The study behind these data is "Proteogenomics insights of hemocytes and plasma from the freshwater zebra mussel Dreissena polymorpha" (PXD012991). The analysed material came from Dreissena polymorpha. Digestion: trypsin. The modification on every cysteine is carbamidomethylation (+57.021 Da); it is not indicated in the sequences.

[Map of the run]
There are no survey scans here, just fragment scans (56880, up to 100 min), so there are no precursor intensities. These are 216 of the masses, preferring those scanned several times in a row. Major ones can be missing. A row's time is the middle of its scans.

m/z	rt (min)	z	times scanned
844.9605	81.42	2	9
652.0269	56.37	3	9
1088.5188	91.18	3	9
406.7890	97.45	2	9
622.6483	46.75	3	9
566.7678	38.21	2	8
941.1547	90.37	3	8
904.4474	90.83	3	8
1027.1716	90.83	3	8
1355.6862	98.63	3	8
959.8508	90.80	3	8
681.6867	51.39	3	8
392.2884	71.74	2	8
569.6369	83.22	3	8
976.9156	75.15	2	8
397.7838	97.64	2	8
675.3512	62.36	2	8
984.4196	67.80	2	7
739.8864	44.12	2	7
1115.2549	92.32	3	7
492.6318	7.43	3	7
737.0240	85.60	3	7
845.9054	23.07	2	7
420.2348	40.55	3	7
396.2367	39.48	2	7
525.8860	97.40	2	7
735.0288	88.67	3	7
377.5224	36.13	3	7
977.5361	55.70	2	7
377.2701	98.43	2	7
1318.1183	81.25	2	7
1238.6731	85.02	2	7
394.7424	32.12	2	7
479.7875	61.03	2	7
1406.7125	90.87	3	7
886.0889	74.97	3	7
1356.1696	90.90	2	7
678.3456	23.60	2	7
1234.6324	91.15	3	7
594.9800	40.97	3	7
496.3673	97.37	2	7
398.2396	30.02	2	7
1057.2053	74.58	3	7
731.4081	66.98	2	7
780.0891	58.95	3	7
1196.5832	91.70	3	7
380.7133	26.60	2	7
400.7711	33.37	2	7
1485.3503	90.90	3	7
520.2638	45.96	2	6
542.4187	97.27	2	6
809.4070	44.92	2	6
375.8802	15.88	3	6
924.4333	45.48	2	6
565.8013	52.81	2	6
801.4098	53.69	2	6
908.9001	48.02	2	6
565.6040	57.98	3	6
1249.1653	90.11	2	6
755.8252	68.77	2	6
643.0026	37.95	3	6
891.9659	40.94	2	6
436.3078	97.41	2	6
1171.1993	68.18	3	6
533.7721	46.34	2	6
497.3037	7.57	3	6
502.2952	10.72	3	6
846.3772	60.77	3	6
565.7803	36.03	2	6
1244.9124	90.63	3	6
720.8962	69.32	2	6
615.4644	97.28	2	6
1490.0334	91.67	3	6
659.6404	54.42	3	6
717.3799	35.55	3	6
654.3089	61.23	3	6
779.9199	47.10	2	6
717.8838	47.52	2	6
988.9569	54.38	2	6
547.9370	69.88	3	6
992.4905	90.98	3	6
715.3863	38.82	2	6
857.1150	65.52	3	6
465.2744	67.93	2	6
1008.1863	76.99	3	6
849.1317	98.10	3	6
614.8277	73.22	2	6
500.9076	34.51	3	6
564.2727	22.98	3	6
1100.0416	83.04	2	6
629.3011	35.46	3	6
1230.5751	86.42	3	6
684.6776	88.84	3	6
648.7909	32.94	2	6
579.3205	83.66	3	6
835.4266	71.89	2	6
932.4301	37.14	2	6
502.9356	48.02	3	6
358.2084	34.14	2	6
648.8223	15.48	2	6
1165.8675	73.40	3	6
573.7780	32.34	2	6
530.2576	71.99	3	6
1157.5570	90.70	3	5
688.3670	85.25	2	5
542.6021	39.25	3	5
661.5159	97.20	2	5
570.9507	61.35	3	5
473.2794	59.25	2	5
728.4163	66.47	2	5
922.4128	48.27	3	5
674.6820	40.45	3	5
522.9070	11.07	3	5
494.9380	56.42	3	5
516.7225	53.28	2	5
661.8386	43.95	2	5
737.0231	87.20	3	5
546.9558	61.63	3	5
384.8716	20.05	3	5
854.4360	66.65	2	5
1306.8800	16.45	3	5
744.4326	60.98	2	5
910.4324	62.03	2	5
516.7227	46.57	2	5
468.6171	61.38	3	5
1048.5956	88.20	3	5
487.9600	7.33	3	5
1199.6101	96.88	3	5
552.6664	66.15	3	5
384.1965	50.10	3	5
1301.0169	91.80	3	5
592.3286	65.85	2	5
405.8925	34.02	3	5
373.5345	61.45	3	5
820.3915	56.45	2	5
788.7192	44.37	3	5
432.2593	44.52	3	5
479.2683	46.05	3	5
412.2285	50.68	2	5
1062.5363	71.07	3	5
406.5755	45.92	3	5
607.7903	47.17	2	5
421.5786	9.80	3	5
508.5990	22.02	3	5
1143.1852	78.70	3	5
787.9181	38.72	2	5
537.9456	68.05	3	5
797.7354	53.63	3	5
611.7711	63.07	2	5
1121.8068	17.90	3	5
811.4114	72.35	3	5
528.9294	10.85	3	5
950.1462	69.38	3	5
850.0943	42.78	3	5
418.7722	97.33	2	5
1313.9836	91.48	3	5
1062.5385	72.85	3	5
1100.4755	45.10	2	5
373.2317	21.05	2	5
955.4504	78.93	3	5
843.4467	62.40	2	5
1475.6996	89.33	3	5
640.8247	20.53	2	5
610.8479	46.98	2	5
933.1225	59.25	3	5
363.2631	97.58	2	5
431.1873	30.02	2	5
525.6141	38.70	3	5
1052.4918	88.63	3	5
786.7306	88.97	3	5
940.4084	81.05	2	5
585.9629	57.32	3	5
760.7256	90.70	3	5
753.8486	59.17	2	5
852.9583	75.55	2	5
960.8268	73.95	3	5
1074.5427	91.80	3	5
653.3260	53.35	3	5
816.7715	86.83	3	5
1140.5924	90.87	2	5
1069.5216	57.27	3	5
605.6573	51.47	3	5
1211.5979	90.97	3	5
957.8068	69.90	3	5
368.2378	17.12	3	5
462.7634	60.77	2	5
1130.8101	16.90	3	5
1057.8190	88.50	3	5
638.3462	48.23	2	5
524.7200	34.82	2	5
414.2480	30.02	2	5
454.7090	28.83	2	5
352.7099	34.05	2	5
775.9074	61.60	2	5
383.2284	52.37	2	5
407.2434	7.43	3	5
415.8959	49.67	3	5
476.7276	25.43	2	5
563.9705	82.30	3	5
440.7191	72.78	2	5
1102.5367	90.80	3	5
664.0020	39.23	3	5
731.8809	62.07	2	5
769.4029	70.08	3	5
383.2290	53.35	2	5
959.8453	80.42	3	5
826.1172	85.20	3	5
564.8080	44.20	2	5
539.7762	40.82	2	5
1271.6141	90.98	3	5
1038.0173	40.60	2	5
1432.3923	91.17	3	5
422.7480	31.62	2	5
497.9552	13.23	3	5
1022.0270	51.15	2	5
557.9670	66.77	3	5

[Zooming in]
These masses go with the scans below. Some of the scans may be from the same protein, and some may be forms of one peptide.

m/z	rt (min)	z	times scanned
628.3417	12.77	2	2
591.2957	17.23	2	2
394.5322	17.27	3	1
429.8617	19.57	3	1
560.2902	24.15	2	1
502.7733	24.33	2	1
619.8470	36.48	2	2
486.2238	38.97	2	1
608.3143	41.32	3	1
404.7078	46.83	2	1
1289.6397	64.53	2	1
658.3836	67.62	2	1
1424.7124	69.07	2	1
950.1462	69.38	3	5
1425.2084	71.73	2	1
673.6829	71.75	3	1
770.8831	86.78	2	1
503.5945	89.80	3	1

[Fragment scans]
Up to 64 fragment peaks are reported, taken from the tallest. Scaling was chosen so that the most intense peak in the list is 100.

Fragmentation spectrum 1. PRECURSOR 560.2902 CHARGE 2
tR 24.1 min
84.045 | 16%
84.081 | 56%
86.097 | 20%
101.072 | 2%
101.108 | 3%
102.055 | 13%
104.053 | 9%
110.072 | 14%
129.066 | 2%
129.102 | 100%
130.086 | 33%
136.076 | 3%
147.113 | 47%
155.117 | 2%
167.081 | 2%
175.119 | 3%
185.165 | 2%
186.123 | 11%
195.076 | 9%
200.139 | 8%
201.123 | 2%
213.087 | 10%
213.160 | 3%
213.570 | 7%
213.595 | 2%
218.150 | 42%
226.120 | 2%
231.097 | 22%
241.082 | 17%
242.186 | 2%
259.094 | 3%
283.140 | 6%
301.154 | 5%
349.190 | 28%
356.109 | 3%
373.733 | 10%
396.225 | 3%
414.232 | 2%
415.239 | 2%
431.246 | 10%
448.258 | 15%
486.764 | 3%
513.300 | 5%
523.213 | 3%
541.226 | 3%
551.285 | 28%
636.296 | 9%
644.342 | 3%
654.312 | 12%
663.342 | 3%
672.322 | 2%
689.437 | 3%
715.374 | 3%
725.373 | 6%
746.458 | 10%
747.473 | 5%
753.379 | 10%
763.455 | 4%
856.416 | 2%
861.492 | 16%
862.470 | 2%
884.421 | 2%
Fragment matches: 147.113 [y1] | 218.150 [y2] | 349.190 [y3] | 448.258 [y4] | 689.437 [y6] | 746.458 [y7] | 373.733 [y7^2+] | 861.492 [y8] | 431.246 [y8^2+] | 259.094 [b2] | 672.322 [b6] | 129.102 [y1-18] | 130.086 [y1-17] | 200.139 [y2-18] | 201.123 [y2-17] | 486.764 [y9-18^2+] | 241.082 [b2-18] | 356.109 [b3-18] | 541.226 [b5-18] | 654.312 [b6-18] | 753.379 [b7-18] | 884.421 [b8-18] | 102.055 [a1] | 231.097 [a2] | 551.285 [p-18^2+] | 185.165 [int LV-28] | 186.123 [int GK] | 213.160 [int LV] | 242.186 [int KL] | 414.232 [int DGKL] | 415.239 [int LVMA] | 84.045 [immonium E-18] | 84.081 [immonium K-17] | 86.097 [immonium L/I] | 101.108 [immonium K] | 104.053 [immonium M]
ID: EEDGKLVMAK (0.99)
From: Profilin (DPMN_048050, A0A9D4I3M4)

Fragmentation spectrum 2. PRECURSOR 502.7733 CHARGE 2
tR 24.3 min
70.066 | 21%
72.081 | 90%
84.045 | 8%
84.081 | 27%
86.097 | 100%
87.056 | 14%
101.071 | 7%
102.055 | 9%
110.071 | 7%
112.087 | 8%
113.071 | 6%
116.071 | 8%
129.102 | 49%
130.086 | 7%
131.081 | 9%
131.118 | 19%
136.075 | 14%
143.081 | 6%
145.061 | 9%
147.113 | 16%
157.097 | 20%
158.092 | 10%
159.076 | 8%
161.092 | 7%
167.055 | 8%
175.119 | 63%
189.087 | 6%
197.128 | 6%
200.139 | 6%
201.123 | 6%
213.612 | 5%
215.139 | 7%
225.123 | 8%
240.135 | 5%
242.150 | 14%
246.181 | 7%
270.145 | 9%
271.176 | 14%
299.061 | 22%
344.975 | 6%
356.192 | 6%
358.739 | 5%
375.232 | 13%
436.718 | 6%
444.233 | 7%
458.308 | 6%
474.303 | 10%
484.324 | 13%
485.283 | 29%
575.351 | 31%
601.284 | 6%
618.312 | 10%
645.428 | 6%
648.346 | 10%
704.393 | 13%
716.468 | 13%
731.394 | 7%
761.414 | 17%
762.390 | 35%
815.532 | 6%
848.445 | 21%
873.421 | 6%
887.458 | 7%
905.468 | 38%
Fragment matches: 175.119 [y1] | 375.232 [y3] | 474.303 [y4] | 575.351 [y5] | 704.393 [y6] | 761.414 [y7] | 848.445 [y8] | 905.468 [y9] | 157.097 [b2] | 158.092 [y1-17] | 887.458 [y9-18] | 444.233 [y9-18^2+] | 129.102 [a2] | 72.081 [immonium V] | 84.045 [immonium E-18] | 102.055 [immonium E] | 112.087 [immonium R-17]
ID: VGSGETVTVR (0.99)
From: Golgi resident protein GCP60 (DPMN_088531, A0A9D4KU88)

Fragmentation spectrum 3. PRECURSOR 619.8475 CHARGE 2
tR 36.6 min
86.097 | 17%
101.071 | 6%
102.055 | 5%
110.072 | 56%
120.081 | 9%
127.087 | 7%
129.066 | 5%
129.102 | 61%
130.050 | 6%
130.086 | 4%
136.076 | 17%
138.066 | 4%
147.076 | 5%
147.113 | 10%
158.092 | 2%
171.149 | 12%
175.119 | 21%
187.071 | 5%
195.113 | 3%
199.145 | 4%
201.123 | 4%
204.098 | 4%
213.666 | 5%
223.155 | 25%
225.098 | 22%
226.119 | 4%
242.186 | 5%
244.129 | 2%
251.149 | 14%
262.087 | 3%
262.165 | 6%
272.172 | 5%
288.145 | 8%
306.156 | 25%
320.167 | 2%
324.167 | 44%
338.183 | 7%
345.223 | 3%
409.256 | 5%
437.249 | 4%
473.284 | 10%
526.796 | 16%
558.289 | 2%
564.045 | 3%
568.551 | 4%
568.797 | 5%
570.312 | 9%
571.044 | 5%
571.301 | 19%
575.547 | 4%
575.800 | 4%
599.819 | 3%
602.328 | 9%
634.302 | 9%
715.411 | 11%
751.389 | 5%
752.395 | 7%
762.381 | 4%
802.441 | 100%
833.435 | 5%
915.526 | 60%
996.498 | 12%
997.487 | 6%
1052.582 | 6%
Fragment matches: 175.119 [y1] | 345.223 [y3] | 473.284 [y4] | 602.328 [y5] | 715.411 [y6] | 802.441 [y7] | 915.526 [y8] | 1052.582 [y9] | 526.796 [y9^2+] | 570.312 [y10^2+] | 324.167 [b3] | 437.249 [b4] | 158.092 [y1-17] | 306.156 [b3-18] | 409.256 [a4] | 201.123 [int IS] | 223.155 [int HI-28] | 225.098 [int SH] | 251.149 [int HI] | 338.183 [int SHI] | 86.097 [immonium L/I] | 101.071 [immonium Q] | 102.055 [immonium E] | 110.072 [immonium H]
ID: VSHISLEQGIR (0.99)
From: Galectin (DPMN_127219, A0A9D4H1M0)

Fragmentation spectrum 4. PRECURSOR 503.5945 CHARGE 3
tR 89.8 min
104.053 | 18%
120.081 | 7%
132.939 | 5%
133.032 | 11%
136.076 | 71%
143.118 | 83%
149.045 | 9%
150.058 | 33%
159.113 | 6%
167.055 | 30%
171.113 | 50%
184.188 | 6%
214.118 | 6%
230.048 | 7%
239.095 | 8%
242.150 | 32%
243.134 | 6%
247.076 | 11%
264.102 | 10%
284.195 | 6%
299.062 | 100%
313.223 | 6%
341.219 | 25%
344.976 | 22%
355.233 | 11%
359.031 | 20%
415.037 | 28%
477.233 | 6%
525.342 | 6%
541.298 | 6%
Fragment matches: 150.058 [y1] | 264.102 [y2] | 171.113 [b2] | 242.150 [b3] | 341.219 [b4] | 525.342 [b6] | 247.076 [y2-17] | 143.118 [a2] | 313.223 [a4] | 214.118 [int VN] | 243.134 [int LE] | 284.195 [int AVI] | 355.233 [int AVIA] | 477.233 [int IAEY] | 104.053 [immonium M] | 136.076 [immonium Y]
ID: AVAVIAEYLESVNM (0.90)
From: Profilin (DPMN_048050, A0A9D4I3M4)

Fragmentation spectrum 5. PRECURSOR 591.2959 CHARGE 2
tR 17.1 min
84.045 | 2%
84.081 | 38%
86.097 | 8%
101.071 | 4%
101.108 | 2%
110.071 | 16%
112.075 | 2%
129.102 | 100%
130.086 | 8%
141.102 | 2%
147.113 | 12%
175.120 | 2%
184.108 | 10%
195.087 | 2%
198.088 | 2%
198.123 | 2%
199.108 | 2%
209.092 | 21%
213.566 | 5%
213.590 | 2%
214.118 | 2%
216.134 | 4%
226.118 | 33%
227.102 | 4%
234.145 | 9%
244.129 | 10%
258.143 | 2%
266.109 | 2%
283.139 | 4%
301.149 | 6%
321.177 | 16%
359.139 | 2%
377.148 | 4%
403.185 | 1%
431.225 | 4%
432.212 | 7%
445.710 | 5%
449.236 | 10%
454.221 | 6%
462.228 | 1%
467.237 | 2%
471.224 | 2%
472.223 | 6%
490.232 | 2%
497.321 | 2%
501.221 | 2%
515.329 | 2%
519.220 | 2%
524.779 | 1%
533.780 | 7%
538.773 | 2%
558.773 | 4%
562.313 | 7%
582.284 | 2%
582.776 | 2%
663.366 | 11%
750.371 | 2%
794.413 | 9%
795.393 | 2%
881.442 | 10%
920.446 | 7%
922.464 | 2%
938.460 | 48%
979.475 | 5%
Fragment matches: 147.113 [y1] | 234.145 [y2] | 321.177 [y3] | 449.236 [y4] | 562.313 [y5] | 663.366 [y6] | 794.413 [y7] | 881.442 [y8] | 938.460 [y9] | 533.780 [y10^2+] | 244.129 [b2] | 301.149 [b3] | 519.220 [b5] | 129.102 [y1-18] | 130.086 [y1-17] | 431.225 [y4-18] | 432.212 [y4-17] | 920.446 [y9-18] | 524.779 [y10-18^2+] | 226.118 [b2-18] | 227.102 [b2-17] | 283.139 [b3-18] | 216.134 [a2] | 582.284 [p-18^2+] | 582.776 [p-17^2+] | 377.148 [int GSMT] | 84.045 [immonium Q-17] | 84.081 [immonium K-17] | 86.097 [immonium L/I] | 101.071 [immonium Q] | 101.108 [immonium K]
ID: DKGSMTLQSSK (0.99)
From: Profilin (DPMN_048050, A0A9D4I3M4)

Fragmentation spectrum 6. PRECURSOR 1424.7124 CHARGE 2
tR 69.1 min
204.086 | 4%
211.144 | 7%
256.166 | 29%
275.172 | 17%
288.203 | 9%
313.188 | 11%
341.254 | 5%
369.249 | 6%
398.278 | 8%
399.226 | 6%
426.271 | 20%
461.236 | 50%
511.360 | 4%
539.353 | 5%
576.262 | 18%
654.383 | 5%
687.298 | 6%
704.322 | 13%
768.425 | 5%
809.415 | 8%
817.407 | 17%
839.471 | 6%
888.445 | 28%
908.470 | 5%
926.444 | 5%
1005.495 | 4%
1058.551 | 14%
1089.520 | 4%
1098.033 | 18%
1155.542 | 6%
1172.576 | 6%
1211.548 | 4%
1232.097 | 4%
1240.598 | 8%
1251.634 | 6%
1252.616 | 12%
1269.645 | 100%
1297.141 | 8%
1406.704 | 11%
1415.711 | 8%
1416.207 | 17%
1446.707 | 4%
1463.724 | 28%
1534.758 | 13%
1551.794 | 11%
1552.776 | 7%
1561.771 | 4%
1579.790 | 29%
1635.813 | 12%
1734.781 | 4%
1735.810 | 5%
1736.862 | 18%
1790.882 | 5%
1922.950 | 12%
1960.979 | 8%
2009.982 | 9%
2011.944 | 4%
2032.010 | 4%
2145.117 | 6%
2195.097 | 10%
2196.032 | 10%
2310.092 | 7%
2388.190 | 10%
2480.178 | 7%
Fragment matches: 275.172 [y3] | 461.236 [y5] | 576.262 [y6] | 704.322 [y7] | 817.407 [y8] | 888.445 [y9] | 1058.551 [y11] | 1269.645 [y13] | 1406.704 [y14] | 1463.724 [y15] | 1534.758 [y16] | 1635.813 [y17] | 1736.862 [y18] | 1922.950 [y19] | 2009.982 [y20] | 1005.495 [y20^2+] | 1098.033 [y23^2+] | 2310.092 [y24] | 1155.542 [y24^2+] | 2480.178 [y26] | 1240.598 [y26^2+] | 1297.141 [y27^2+] | 256.166 [b3] | 369.249 [b4] | 426.271 [b5] | 539.353 [b6] | 654.383 [b7] | 768.425 [b9] | 839.471 [b10] | 1579.790 [b17] | 1790.882 [b19] | 1960.979 [b21] | 2032.010 [b22] | 2145.117 [b23] | 2388.190 [b25] | 687.298 [y7-17] | 1251.634 [y13-18] | 1252.616 [y13-17] | 1446.707 [y15-17] | 1089.520 [y23-17^2+] | 1232.097 [y26-17^2+] | 1561.771 [b17-18] | 341.254 [a4] | 398.278 [a5] | 511.360 [a6] | 1551.794 [a17] | 1415.711 [p-18^2+] | 1416.207 [p-17^2+] | 313.188 [int ALQ] | 399.226 [int IGLD]
ID: AAIIGLDGGASWTTAGHPNGIALQDGEGAK (0.99)
From: Profilin (DPMN_048050, A0A9D4I3M4)

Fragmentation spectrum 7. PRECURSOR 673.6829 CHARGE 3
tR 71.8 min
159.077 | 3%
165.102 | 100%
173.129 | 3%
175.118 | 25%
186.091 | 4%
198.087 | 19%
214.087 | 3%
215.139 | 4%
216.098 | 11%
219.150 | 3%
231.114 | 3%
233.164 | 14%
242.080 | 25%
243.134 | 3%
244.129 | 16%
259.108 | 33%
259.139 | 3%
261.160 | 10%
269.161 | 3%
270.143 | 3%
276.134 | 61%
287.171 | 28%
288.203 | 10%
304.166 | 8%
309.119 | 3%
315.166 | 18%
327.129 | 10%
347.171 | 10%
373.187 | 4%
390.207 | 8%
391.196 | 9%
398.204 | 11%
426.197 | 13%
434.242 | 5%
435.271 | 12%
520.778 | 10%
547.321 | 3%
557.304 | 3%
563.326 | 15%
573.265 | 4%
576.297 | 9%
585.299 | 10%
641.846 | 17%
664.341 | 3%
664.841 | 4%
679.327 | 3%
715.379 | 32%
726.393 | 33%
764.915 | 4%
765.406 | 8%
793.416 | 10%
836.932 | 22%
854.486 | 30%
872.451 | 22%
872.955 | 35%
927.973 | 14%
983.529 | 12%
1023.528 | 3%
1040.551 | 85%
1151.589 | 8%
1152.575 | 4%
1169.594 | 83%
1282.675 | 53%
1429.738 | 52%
Fragment matches: 175.118 [y1] | 288.203 [y2] | 435.271 [y3] | 563.326 [y4] | 726.393 [y5] | 854.486 [y6] | 983.529 [y7] | 1040.551 [y8] | 520.778 [y8^2+] | 1169.594 [y9] | 585.299 [y9^2+] | 1282.675 [y10] | 641.846 [y10^2+] | 1429.738 [y11] | 715.379 [y11^2+] | 764.915 [y12^2+] | 793.416 [y13^2+] | 836.932 [y14^2+] | 872.451 [y15^2+] | 276.134 [b2] | 347.171 [b3] | 1023.528 [y8-17] | 1151.589 [y9-18] | 1152.575 [y9-17] | 576.297 [y9-18^2+] | 927.973 [y16-17^2+] | 259.108 [b2-17] | 573.265 [b6-17] | 159.077 [int AS] | 198.087 [int ASG-18] | 215.139 [int LE-28] | 216.098 [int ASG] | 233.164 [int FL-28] | 243.134 [int LE] | 244.129 [int SGV] | 261.160 [int FL] | 304.166 [int GVF] | 315.166 [int GEK] | 391.196 [int SGVF] | 872.955 [y15^2+ isotope]
ID: FQASGVFLEGEKYQFLR (0.99)
From: Profilin (DPMN_048050, A0A9D4I3M4)

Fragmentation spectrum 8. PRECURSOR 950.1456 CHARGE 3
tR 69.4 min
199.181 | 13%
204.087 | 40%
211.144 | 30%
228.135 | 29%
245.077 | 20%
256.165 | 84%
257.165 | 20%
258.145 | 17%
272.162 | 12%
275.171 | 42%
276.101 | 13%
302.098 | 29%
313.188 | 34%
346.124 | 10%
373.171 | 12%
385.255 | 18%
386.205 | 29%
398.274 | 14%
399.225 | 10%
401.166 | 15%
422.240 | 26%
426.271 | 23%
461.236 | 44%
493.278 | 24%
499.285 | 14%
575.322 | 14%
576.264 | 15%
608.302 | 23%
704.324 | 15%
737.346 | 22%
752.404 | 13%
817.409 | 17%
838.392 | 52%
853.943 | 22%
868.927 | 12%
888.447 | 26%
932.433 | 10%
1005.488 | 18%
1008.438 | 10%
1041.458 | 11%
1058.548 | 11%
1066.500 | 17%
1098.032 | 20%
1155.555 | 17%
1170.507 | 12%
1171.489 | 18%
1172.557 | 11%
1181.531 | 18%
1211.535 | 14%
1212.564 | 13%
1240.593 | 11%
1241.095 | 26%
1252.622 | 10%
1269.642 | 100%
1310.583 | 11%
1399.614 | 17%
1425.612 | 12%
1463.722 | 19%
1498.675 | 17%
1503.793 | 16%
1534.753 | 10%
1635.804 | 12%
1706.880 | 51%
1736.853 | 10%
The same neutral mass as scan 6, at another charge and at about the same time. Recurring here: that scan's y15, y16, y17, y18, y20^2+, y23^2+, y24^2+ and y26^2+.
Fragment matches: 275.171 [y3] | 461.236 [y5] | 576.264 [y6] | 704.324 [y7] | 817.409 [y8] | 888.447 [y9] | 1058.548 [y11] | 1269.642 [y13] | 1463.722 [y15] | 1534.753 [y16] | 1635.804 [y17] | 1736.853 [y18] | 868.927 [y18^2+] | 1005.488 [y20^2+] | 1098.032 [y23^2+] | 1155.555 [y24^2+] | 1240.593 [y26^2+] | 256.165 [b3] | 426.271 [b5] | 258.145 [y3-17] | 386.205 [y4-18] | 1252.622 [y13-17] | 398.274 [a5] | 302.098 [int DGE] | 313.188 [int ALQ] | 399.225 [int IGLD] | 1241.095 [y26^2+ isotope]
ID: AAIIGLDGGASWTTAGHPNGIALQDGEGAK (0.99)
From: Profilin (DPMN_048050, A0A9D4I3M4)
Probable co-eluting peptide: SALNIDCVM(+15.99)QCNDEDDLTEDAFQK/3 at m/z 949.73, with 272.162 [b3] | 422.240 [y3] | 493.278 [y4] | 499.285 [b5] | 608.302 [y5] | 737.346 [y6] | 838.392 [y7] | 1066.500 [y9] | 1181.531 [y10] | 1310.583 [y11]

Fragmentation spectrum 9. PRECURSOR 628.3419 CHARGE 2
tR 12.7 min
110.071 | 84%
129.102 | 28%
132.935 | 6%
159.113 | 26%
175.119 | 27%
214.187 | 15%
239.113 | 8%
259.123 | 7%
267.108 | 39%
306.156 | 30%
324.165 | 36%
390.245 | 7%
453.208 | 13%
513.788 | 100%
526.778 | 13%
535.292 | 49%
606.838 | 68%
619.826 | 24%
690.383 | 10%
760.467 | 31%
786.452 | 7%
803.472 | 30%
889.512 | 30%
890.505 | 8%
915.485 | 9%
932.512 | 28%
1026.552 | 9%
Fragment matches: no ion series assigned
ID: unidentified

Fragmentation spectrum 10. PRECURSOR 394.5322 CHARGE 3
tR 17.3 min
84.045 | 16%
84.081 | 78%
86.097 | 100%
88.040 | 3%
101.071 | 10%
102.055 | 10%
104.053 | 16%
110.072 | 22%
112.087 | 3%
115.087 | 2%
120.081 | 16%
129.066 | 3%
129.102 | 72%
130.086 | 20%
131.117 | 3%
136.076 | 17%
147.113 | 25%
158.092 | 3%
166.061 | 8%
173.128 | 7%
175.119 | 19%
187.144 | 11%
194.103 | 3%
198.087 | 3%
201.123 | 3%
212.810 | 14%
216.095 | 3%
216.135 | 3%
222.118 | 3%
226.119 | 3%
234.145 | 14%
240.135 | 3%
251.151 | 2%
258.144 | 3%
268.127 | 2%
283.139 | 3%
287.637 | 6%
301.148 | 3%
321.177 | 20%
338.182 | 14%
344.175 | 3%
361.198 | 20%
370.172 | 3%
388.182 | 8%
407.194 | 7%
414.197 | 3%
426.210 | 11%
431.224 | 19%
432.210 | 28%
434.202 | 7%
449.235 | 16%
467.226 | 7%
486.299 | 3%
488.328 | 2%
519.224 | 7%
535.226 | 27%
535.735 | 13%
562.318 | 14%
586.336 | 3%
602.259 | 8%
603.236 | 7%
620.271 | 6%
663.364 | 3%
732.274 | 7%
The same neutral mass as scan 5, at another charge and at about the same time. The peaks in common include that scan's b3, b5, y1, y2, y3, y4, y5 and y6.
Fragment matches: 147.113 [y1] | 234.145 [y2] | 321.177 [y3] | 449.235 [y4] | 562.318 [y5] | 663.364 [y6] | 301.148 [b3] | 388.182 [b4] | 519.224 [b5] | 620.271 [b6] | 129.102 [y1-18] | 130.086 [y1-17] | 431.224 [y4-18] | 432.210 [y4-17] | 226.119 [b2-18] | 283.139 [b3-18] | 370.172 [b4-18] | 602.259 [b6-18] | 88.040 [a1] | 216.135 [a2] | 84.045 [immonium Q-17] | 84.081 [immonium K-17] | 86.097 [immonium L/I] | 101.071 [immonium Q] | 104.053 [immonium M]
ID: DKGSMTLQSSK (0.99)
From: Profilin (DPMN_048050, A0A9D4I3M4)

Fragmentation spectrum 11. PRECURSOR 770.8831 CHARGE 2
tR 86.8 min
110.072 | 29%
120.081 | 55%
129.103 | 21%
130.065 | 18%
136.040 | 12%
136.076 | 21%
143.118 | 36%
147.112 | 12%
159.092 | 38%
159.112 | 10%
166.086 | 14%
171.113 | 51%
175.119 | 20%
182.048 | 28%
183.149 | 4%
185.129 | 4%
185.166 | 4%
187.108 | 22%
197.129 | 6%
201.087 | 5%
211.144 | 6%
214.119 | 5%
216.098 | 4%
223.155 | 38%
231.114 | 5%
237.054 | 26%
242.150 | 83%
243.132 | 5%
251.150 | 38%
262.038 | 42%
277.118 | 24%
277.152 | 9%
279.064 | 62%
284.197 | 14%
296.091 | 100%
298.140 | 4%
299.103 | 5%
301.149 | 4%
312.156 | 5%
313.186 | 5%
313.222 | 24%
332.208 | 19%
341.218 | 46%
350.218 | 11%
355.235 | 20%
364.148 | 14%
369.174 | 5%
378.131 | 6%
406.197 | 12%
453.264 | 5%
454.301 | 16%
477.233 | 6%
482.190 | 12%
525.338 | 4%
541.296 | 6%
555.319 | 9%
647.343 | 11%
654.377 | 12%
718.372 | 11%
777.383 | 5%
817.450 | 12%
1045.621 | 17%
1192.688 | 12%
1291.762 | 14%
Relative to scan 4, this peptide measures about 31.99 Da heavier. Shared peaks include scan 4's b2, b3, b4 and b6. Shifted by that mass: scan 4's y1 to 182.048, y2 to 296.091.
Fragment matches: 182.048 [y1] | 296.091 [y2] | 482.190 [y4] | 171.113 [b2] | 242.150 [b3] | 341.218 [b4] | 454.301 [b5] | 525.338 [b6] | 654.377 [b7] | 817.450 [b8] | 279.064 [y2-17] | 378.131 [y3-17] | 143.118 [a2] | 313.222 [a4] | 159.112 [int SV-28] | 185.129 [int IA] | 187.108 [int SV] | 201.087 [int AE] | 214.119 [int VN] | 243.132 [int LE] | 277.152 [int YL] | 284.197 [int AVI] | 301.149 [int SVN] | 355.235 [int AVIA] | 364.148 [int AEY] | 406.197 [int EYL] | 477.233 [int IAEY] | 136.076 [immonium Y]
ID: AVAVIAEYLESVNM(+31.99) (0.90)
From: Profilin (DPMN_048050, A0A9D4I3M4)

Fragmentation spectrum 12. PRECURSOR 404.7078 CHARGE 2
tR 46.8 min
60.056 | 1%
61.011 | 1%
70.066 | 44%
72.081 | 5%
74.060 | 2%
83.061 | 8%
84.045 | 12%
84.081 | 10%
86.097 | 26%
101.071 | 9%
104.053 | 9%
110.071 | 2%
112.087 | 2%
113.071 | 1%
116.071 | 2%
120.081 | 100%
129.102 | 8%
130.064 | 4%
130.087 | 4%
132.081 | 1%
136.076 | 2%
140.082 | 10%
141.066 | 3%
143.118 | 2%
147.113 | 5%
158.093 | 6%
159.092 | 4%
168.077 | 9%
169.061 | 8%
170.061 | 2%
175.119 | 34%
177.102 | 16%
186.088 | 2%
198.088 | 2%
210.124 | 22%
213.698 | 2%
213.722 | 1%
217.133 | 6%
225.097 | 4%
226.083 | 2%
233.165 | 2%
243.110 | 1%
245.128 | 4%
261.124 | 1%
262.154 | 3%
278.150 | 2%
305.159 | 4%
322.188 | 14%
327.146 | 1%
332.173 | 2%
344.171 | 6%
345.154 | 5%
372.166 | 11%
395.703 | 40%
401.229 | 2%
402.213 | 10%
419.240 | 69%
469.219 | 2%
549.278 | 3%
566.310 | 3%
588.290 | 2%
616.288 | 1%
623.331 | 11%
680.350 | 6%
Fragment matches: 175.119 [y1] | 322.188 [y2] | 419.240 [y3] | 566.310 [y4] | 623.331 [y5] | 680.350 [y6] | 186.088 [b2] | 243.110 [b3] | 305.159 [y2-17] | 401.229 [y3-18] | 402.213 [y3-17] | 549.278 [y4-17] | 168.077 [b2-18] | 169.061 [b2-17] | 225.097 [b3-18] | 226.083 [b3-17] | 372.166 [b4-18] | 469.219 [b5-18] | 616.288 [b6-18] | 101.071 [a1] | 158.093 [a2] | 395.703 [p-18^2+] | 217.133 [int FP-28] | 245.128 [int FP] | 70.066 [immonium P] | 84.045 [immonium Q-17] | 112.087 [immonium R-17] | 120.081 [immonium F]
ID: QGGFPFR (0.99)
From: Galectin (DPMN_127219, A0A9D4H1M0)

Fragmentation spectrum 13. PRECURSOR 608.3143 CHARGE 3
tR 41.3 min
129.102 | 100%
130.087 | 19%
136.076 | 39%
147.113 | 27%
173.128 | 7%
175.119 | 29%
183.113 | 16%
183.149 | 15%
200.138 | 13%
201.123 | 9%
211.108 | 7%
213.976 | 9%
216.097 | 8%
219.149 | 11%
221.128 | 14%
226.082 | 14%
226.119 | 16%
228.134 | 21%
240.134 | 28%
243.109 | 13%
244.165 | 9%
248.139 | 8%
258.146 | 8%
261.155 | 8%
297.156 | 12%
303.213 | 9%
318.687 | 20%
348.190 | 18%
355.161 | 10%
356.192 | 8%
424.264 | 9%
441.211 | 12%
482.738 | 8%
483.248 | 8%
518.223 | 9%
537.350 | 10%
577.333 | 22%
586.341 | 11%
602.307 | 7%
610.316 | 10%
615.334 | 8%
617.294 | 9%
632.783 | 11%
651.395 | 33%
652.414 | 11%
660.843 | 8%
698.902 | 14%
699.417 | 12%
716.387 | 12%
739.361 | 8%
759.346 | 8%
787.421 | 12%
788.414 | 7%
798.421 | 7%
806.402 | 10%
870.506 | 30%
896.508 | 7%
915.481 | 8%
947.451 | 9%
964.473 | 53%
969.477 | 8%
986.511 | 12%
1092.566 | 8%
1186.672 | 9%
Fragment matches: 147.113 [y1] | 261.155 [y2] | 348.190 [y3] | 610.316 [y5] | 739.361 [y6] | 964.473 [y8] | 482.738 [y8^2+] | 1092.566 [y9] | 660.843 [y11^2+] | 228.134 [b2] | 356.192 [b3] | 129.102 [y1-18] | 130.087 [y1-17] | 947.451 [y8-17] | 211.108 [b2-17] | 200.138 [a2] | 602.307 [p-18^3+] | 355.161 [int PQE] | 518.223 [int PQEY] | 617.294 [int PQEYV] | 136.076 [immonium Y]
ID: INQFVEKPQEYVSNK (0.99)
From: mannose-1-phosphate guanylyltransferase (DPMN_005104, A0A9D4MRI8)

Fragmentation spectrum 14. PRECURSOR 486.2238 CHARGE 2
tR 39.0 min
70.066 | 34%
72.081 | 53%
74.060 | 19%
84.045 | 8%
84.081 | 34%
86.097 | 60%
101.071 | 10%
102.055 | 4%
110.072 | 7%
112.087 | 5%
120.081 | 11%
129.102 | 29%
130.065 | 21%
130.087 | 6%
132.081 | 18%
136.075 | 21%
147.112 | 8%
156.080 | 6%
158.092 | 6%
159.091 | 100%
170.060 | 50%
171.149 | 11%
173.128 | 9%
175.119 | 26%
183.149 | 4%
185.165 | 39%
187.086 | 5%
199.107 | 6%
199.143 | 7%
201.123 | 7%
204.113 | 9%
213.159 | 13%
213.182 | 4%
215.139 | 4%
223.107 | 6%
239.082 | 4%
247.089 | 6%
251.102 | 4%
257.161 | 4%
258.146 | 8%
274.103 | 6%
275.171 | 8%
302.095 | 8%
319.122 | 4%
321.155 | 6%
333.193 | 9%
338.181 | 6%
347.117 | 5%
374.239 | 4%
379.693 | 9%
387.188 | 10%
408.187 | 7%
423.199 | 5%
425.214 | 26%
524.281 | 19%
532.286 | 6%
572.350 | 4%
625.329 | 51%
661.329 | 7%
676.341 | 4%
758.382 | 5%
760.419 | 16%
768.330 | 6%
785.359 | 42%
Fragment matches: 175.119 [y1] | 338.181 [y2] | 425.214 [y3] | 524.281 [y4] | 625.329 [y5] | 785.359 [y6] | 347.117 [b2] | 158.092 [y1-17] | 321.155 [y2-17] | 408.187 [y3-17] | 768.330 [y6-17] | 319.122 [a2] | 72.081 [immonium V] | 74.060 [immonium T] | 112.087 [immonium R-17] | 136.075 [immonium Y] | 159.091 [immonium W]
ID: WCTVSYR (0.99)
From: Uncharacterized protein (DPMN_160394, A0A9D4IRL3)

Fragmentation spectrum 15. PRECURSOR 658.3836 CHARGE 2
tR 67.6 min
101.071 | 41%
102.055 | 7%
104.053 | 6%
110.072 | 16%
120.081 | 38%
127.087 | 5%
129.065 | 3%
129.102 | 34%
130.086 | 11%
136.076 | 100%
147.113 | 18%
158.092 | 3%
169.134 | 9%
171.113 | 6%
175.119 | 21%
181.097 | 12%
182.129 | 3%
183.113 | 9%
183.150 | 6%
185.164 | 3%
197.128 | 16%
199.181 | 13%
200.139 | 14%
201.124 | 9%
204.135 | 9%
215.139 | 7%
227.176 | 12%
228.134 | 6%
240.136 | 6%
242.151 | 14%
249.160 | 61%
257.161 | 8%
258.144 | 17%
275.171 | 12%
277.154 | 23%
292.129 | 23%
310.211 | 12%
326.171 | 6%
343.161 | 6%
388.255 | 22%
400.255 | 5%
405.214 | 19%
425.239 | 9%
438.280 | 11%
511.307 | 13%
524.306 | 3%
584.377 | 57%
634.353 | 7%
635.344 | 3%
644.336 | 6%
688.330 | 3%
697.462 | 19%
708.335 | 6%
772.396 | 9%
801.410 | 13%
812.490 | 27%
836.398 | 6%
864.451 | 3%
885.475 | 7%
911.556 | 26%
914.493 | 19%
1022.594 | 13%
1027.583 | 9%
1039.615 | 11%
Fragment matches: 147.113 [y1] | 275.171 [y2] | 388.255 [y3] | 584.377 [y5] | 697.462 [y6] | 812.490 [y7] | 911.556 [y8] | 1039.615 [y9] | 277.154 [b2] | 405.214 [b3] | 129.102 [y1-18] | 130.086 [y1-17] | 257.161 [y2-18] | 258.144 [y2-17] | 1022.594 [y9-17] | 511.307 [y9-18^2+] | 249.160 [a2] | 169.134 [int PV-28] | 197.128 [int PV] | 200.139 [int QV-28] | 228.134 [int QV] | 242.151 [int IQ] | 292.129 [int YQ] | 310.211 [int LPV] | 326.171 [int DLP] | 343.161 [int QVD] | 425.239 [int VDLP] | 101.071 [immonium Q] | 136.076 [immonium Y]
ID: IYQVDLPVIQK (0.99)
From: Autophagy protein 5 (DPMN_044752, A0A9D4D4Z3)
Probable co-eluting peptide: RVEESSILLLQASDM(+15.99)LR/3 at m/z 659.35, with 175.119 [y1] | 688.330 [b6] | 708.335 [y6] | 801.410 [b7] | 836.398 [y7] | 914.493 [b8] | 1027.583 [b9]

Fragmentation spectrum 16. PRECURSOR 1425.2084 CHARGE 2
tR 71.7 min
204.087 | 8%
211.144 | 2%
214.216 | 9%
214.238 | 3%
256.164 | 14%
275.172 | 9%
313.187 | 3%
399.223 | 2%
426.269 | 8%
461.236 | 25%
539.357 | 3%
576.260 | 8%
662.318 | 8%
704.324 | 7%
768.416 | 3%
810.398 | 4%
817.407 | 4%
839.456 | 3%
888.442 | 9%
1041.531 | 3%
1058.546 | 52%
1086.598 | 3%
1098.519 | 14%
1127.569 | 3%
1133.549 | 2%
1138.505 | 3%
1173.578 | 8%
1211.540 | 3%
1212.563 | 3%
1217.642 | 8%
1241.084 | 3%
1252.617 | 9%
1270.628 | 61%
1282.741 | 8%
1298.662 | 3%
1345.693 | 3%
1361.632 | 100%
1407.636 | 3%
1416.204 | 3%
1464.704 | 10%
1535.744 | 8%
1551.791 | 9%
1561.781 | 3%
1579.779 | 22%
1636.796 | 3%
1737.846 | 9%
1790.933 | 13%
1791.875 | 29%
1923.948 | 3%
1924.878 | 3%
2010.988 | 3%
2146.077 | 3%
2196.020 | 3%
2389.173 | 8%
Relative to scan 8, this peptide measures about 0.99 Da heavier. The peaks in common include scan 8's b5, y3, y5, y6, y7, y8, y9 and y11. Moved by the same mass: scan 8's y13 to 1270.628, y15 to 1464.704, y16 to 1535.744, y17 to 1636.796, y18 to 1737.846.
Fragment matches: 275.172 [y3] | 461.236 [y5] | 576.260 [y6] | 704.324 [y7] | 817.407 [y8] | 888.442 [y9] | 1058.546 [y11] | 1173.578 [y12] | 1270.628 [y13] | 1464.704 [y15] | 1535.744 [y16] | 1636.796 [y17] | 1737.846 [y18] | 1923.948 [y19] | 2010.988 [y20] | 2196.020 [y23] | 1098.519 [y23^2+] | 1212.563 [y25^2+] | 1241.084 [y26^2+] | 256.164 [b3] | 426.269 [b5] | 539.357 [b6] | 768.416 [b9] | 839.456 [b10] | 1579.779 [b17] | 1791.875 [b19] | 2146.077 [b23] | 2389.173 [b25] | 1041.531 [y11-17] | 1252.617 [y13-18] | 810.398 [y17-17^2+] | 1561.781 [b17-18] | 1551.791 [a17] | 1416.204 [p-18^2+] | 313.187 [int ALQ] | 399.223 [int IGLD]
ID: AAIIGLDGGASWTTAGHPN(+0.98)GIALQDGEGAK (0.99)
From: Profilin (DPMN_048050, A0A9D4I3M4)

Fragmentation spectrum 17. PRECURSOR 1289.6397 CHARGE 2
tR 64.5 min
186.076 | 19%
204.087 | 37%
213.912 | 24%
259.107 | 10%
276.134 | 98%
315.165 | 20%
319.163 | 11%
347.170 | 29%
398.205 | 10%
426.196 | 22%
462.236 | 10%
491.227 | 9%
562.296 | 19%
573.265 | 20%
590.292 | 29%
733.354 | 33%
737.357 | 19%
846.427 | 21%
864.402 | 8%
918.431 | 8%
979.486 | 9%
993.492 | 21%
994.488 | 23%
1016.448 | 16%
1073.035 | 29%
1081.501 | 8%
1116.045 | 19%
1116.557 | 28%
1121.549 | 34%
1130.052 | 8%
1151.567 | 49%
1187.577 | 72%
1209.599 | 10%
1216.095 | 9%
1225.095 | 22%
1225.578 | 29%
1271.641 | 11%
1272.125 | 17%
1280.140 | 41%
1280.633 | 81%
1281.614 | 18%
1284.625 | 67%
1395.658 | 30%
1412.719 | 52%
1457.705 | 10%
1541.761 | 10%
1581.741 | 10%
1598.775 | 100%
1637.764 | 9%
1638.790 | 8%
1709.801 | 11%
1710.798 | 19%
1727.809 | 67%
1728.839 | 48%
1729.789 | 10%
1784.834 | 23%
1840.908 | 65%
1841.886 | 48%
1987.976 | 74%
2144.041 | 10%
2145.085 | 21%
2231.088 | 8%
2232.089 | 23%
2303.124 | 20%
Fragment matches: 319.163 [y3] | 733.354 [y6] | 846.427 [y7] | 993.492 [y8] | 1121.549 [y9] | 1284.625 [y10] | 1412.719 [y11] | 1541.761 [y12] | 1598.775 [y13] | 1727.809 [y14] | 864.402 [y14^2+] | 1840.908 [y15] | 1987.976 [y16] | 994.488 [y16^2+] | 2144.041 [y18] | 2231.088 [y19] | 1116.045 [y19^2+] | 1151.567 [y20^2+] | 276.134 [b2] | 347.170 [b3] | 491.227 [b5] | 590.292 [b6] | 737.357 [b7] | 979.486 [b9] | 1130.052 [b19^2+] | 1187.577 [b20^2+] | 1216.095 [b21^2+] | 1581.741 [y13-17] | 1709.801 [y14-18] | 1710.798 [y14-17] | 259.107 [b2-17] | 573.265 [b6-17] | 562.296 [a6] | 1280.140 [p-18^2+] | 1280.633 [p-17^2+] | 315.165 [int GEK] | 2232.089 [y19 isotope]
ID: FQASGVFLEGEKYQFLREEDGK as its M+1 isotope (0.99)
From: Profilin (DPMN_048050, A0A9D4I3M4)

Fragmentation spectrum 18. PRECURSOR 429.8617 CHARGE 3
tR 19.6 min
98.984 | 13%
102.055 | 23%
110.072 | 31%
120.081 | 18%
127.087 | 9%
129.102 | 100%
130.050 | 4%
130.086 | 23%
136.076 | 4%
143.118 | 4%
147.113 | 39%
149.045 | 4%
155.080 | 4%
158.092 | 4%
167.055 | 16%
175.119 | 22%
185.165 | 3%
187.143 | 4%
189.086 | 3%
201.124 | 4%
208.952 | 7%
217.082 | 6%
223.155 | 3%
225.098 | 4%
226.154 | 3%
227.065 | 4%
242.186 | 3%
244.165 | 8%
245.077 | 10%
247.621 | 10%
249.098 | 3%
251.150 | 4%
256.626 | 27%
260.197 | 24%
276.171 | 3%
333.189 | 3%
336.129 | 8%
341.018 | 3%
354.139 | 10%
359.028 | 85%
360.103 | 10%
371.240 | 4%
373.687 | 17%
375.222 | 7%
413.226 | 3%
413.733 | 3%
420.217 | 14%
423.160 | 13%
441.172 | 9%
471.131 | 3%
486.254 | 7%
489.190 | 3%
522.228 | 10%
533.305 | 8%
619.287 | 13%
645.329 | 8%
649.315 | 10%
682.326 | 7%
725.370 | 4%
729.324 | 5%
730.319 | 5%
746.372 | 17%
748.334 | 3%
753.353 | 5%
Fragment matches: 147.113 [y1] | 260.197 [y2] | 375.222 [y3] | 619.287 [y5] | 748.334 [y6] | 217.082 [b2] | 354.139 [b3] | 441.172 [b4] | 129.102 [y1-18] | 130.086 [y1-17] | 242.186 [y2-18] | 486.254 [y4-18] | 730.319 [y6-18] | 336.129 [b3-18] | 423.160 [b4-18] | 522.228 [b5-18] | 189.086 [a2] | 360.103 [int DED] | 102.055 [immonium E] | 110.072 [immonium H]
ID: SEHSVEDEDLK (0.99)
From: Uncharacterized protein (DPMN_031732, A0A9D4M0H8)

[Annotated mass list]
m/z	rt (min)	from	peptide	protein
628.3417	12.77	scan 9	not assigned	-
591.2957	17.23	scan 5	DKGSMTLQSSK	Profilin (A0A9D4I3M4)
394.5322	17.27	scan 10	DKGSMTLQSSK	Profilin (A0A9D4I3M4)
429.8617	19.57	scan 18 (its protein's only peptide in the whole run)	SEHSVEDEDLK	Uncharacterized protein (A0A9D4M0H8) (rests on one peptide)
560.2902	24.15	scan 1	EEDGKLVMAK	Profilin (A0A9D4I3M4)
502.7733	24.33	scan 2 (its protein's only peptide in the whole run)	VGSGETVTVR	Golgi resident protein GCP60 (A0A9D4KU88) (rests on one peptide)
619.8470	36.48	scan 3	VSHISLEQGIR	Galectin (A0A9D4H1M0)
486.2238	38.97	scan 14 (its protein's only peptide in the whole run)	WCTVSYR	Uncharacterized protein (A0A9D4IRL3) (rests on one peptide)
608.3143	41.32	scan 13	INQFVEKPQEYVSNK	mannose-1-phosphate guanylyltransferase (A0A9D4MRI8)
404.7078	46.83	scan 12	QGGFPFR	Galectin (A0A9D4H1M0)
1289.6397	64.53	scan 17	FQASGVFLEGEKYQFLREEDGK as its M+1 isotope	Profilin (A0A9D4I3M4)
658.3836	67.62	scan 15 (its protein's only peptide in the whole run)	IYQVDLPVIQK	Autophagy protein 5 (A0A9D4D4Z3) (rests on one peptide)
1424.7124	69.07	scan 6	AAIIGLDGGASWTTAGHPNGIALQDGEGAK	Profilin (A0A9D4I3M4)
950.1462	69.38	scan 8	AAIIGLDGGASWTTAGHPNGIALQDGEGAK	Profilin (A0A9D4I3M4)
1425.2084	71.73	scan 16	AAIIGLDGGASWTTAGHPN(+0.98)GIALQDGEGAK	Profilin (A0A9D4I3M4)
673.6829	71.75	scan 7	FQASGVFLEGEKYQFLR	Profilin (A0A9D4I3M4)
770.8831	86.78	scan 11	AVAVIAEYLESVNM(+31.99)	Profilin (A0A9D4I3M4)
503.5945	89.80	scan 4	AVAVIAEYLESVNM	Profilin (A0A9D4I3M4)

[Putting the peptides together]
- Scans 1, 4, 5, 6, 7, 8, 10, 11, 16 and 17: 6 peptides of Profilin (DPMN_048050, A0A9D4I3M4). These scans cover residues 21-50, 63-89, 92-102 and 122-135 of its 135 residues.
- Scans 3 and 12: 2 peptides of Galectin (DPMN_127219, A0A9D4H1M0). These scans cover residues 235-241 and 278-288 of its 351 residues.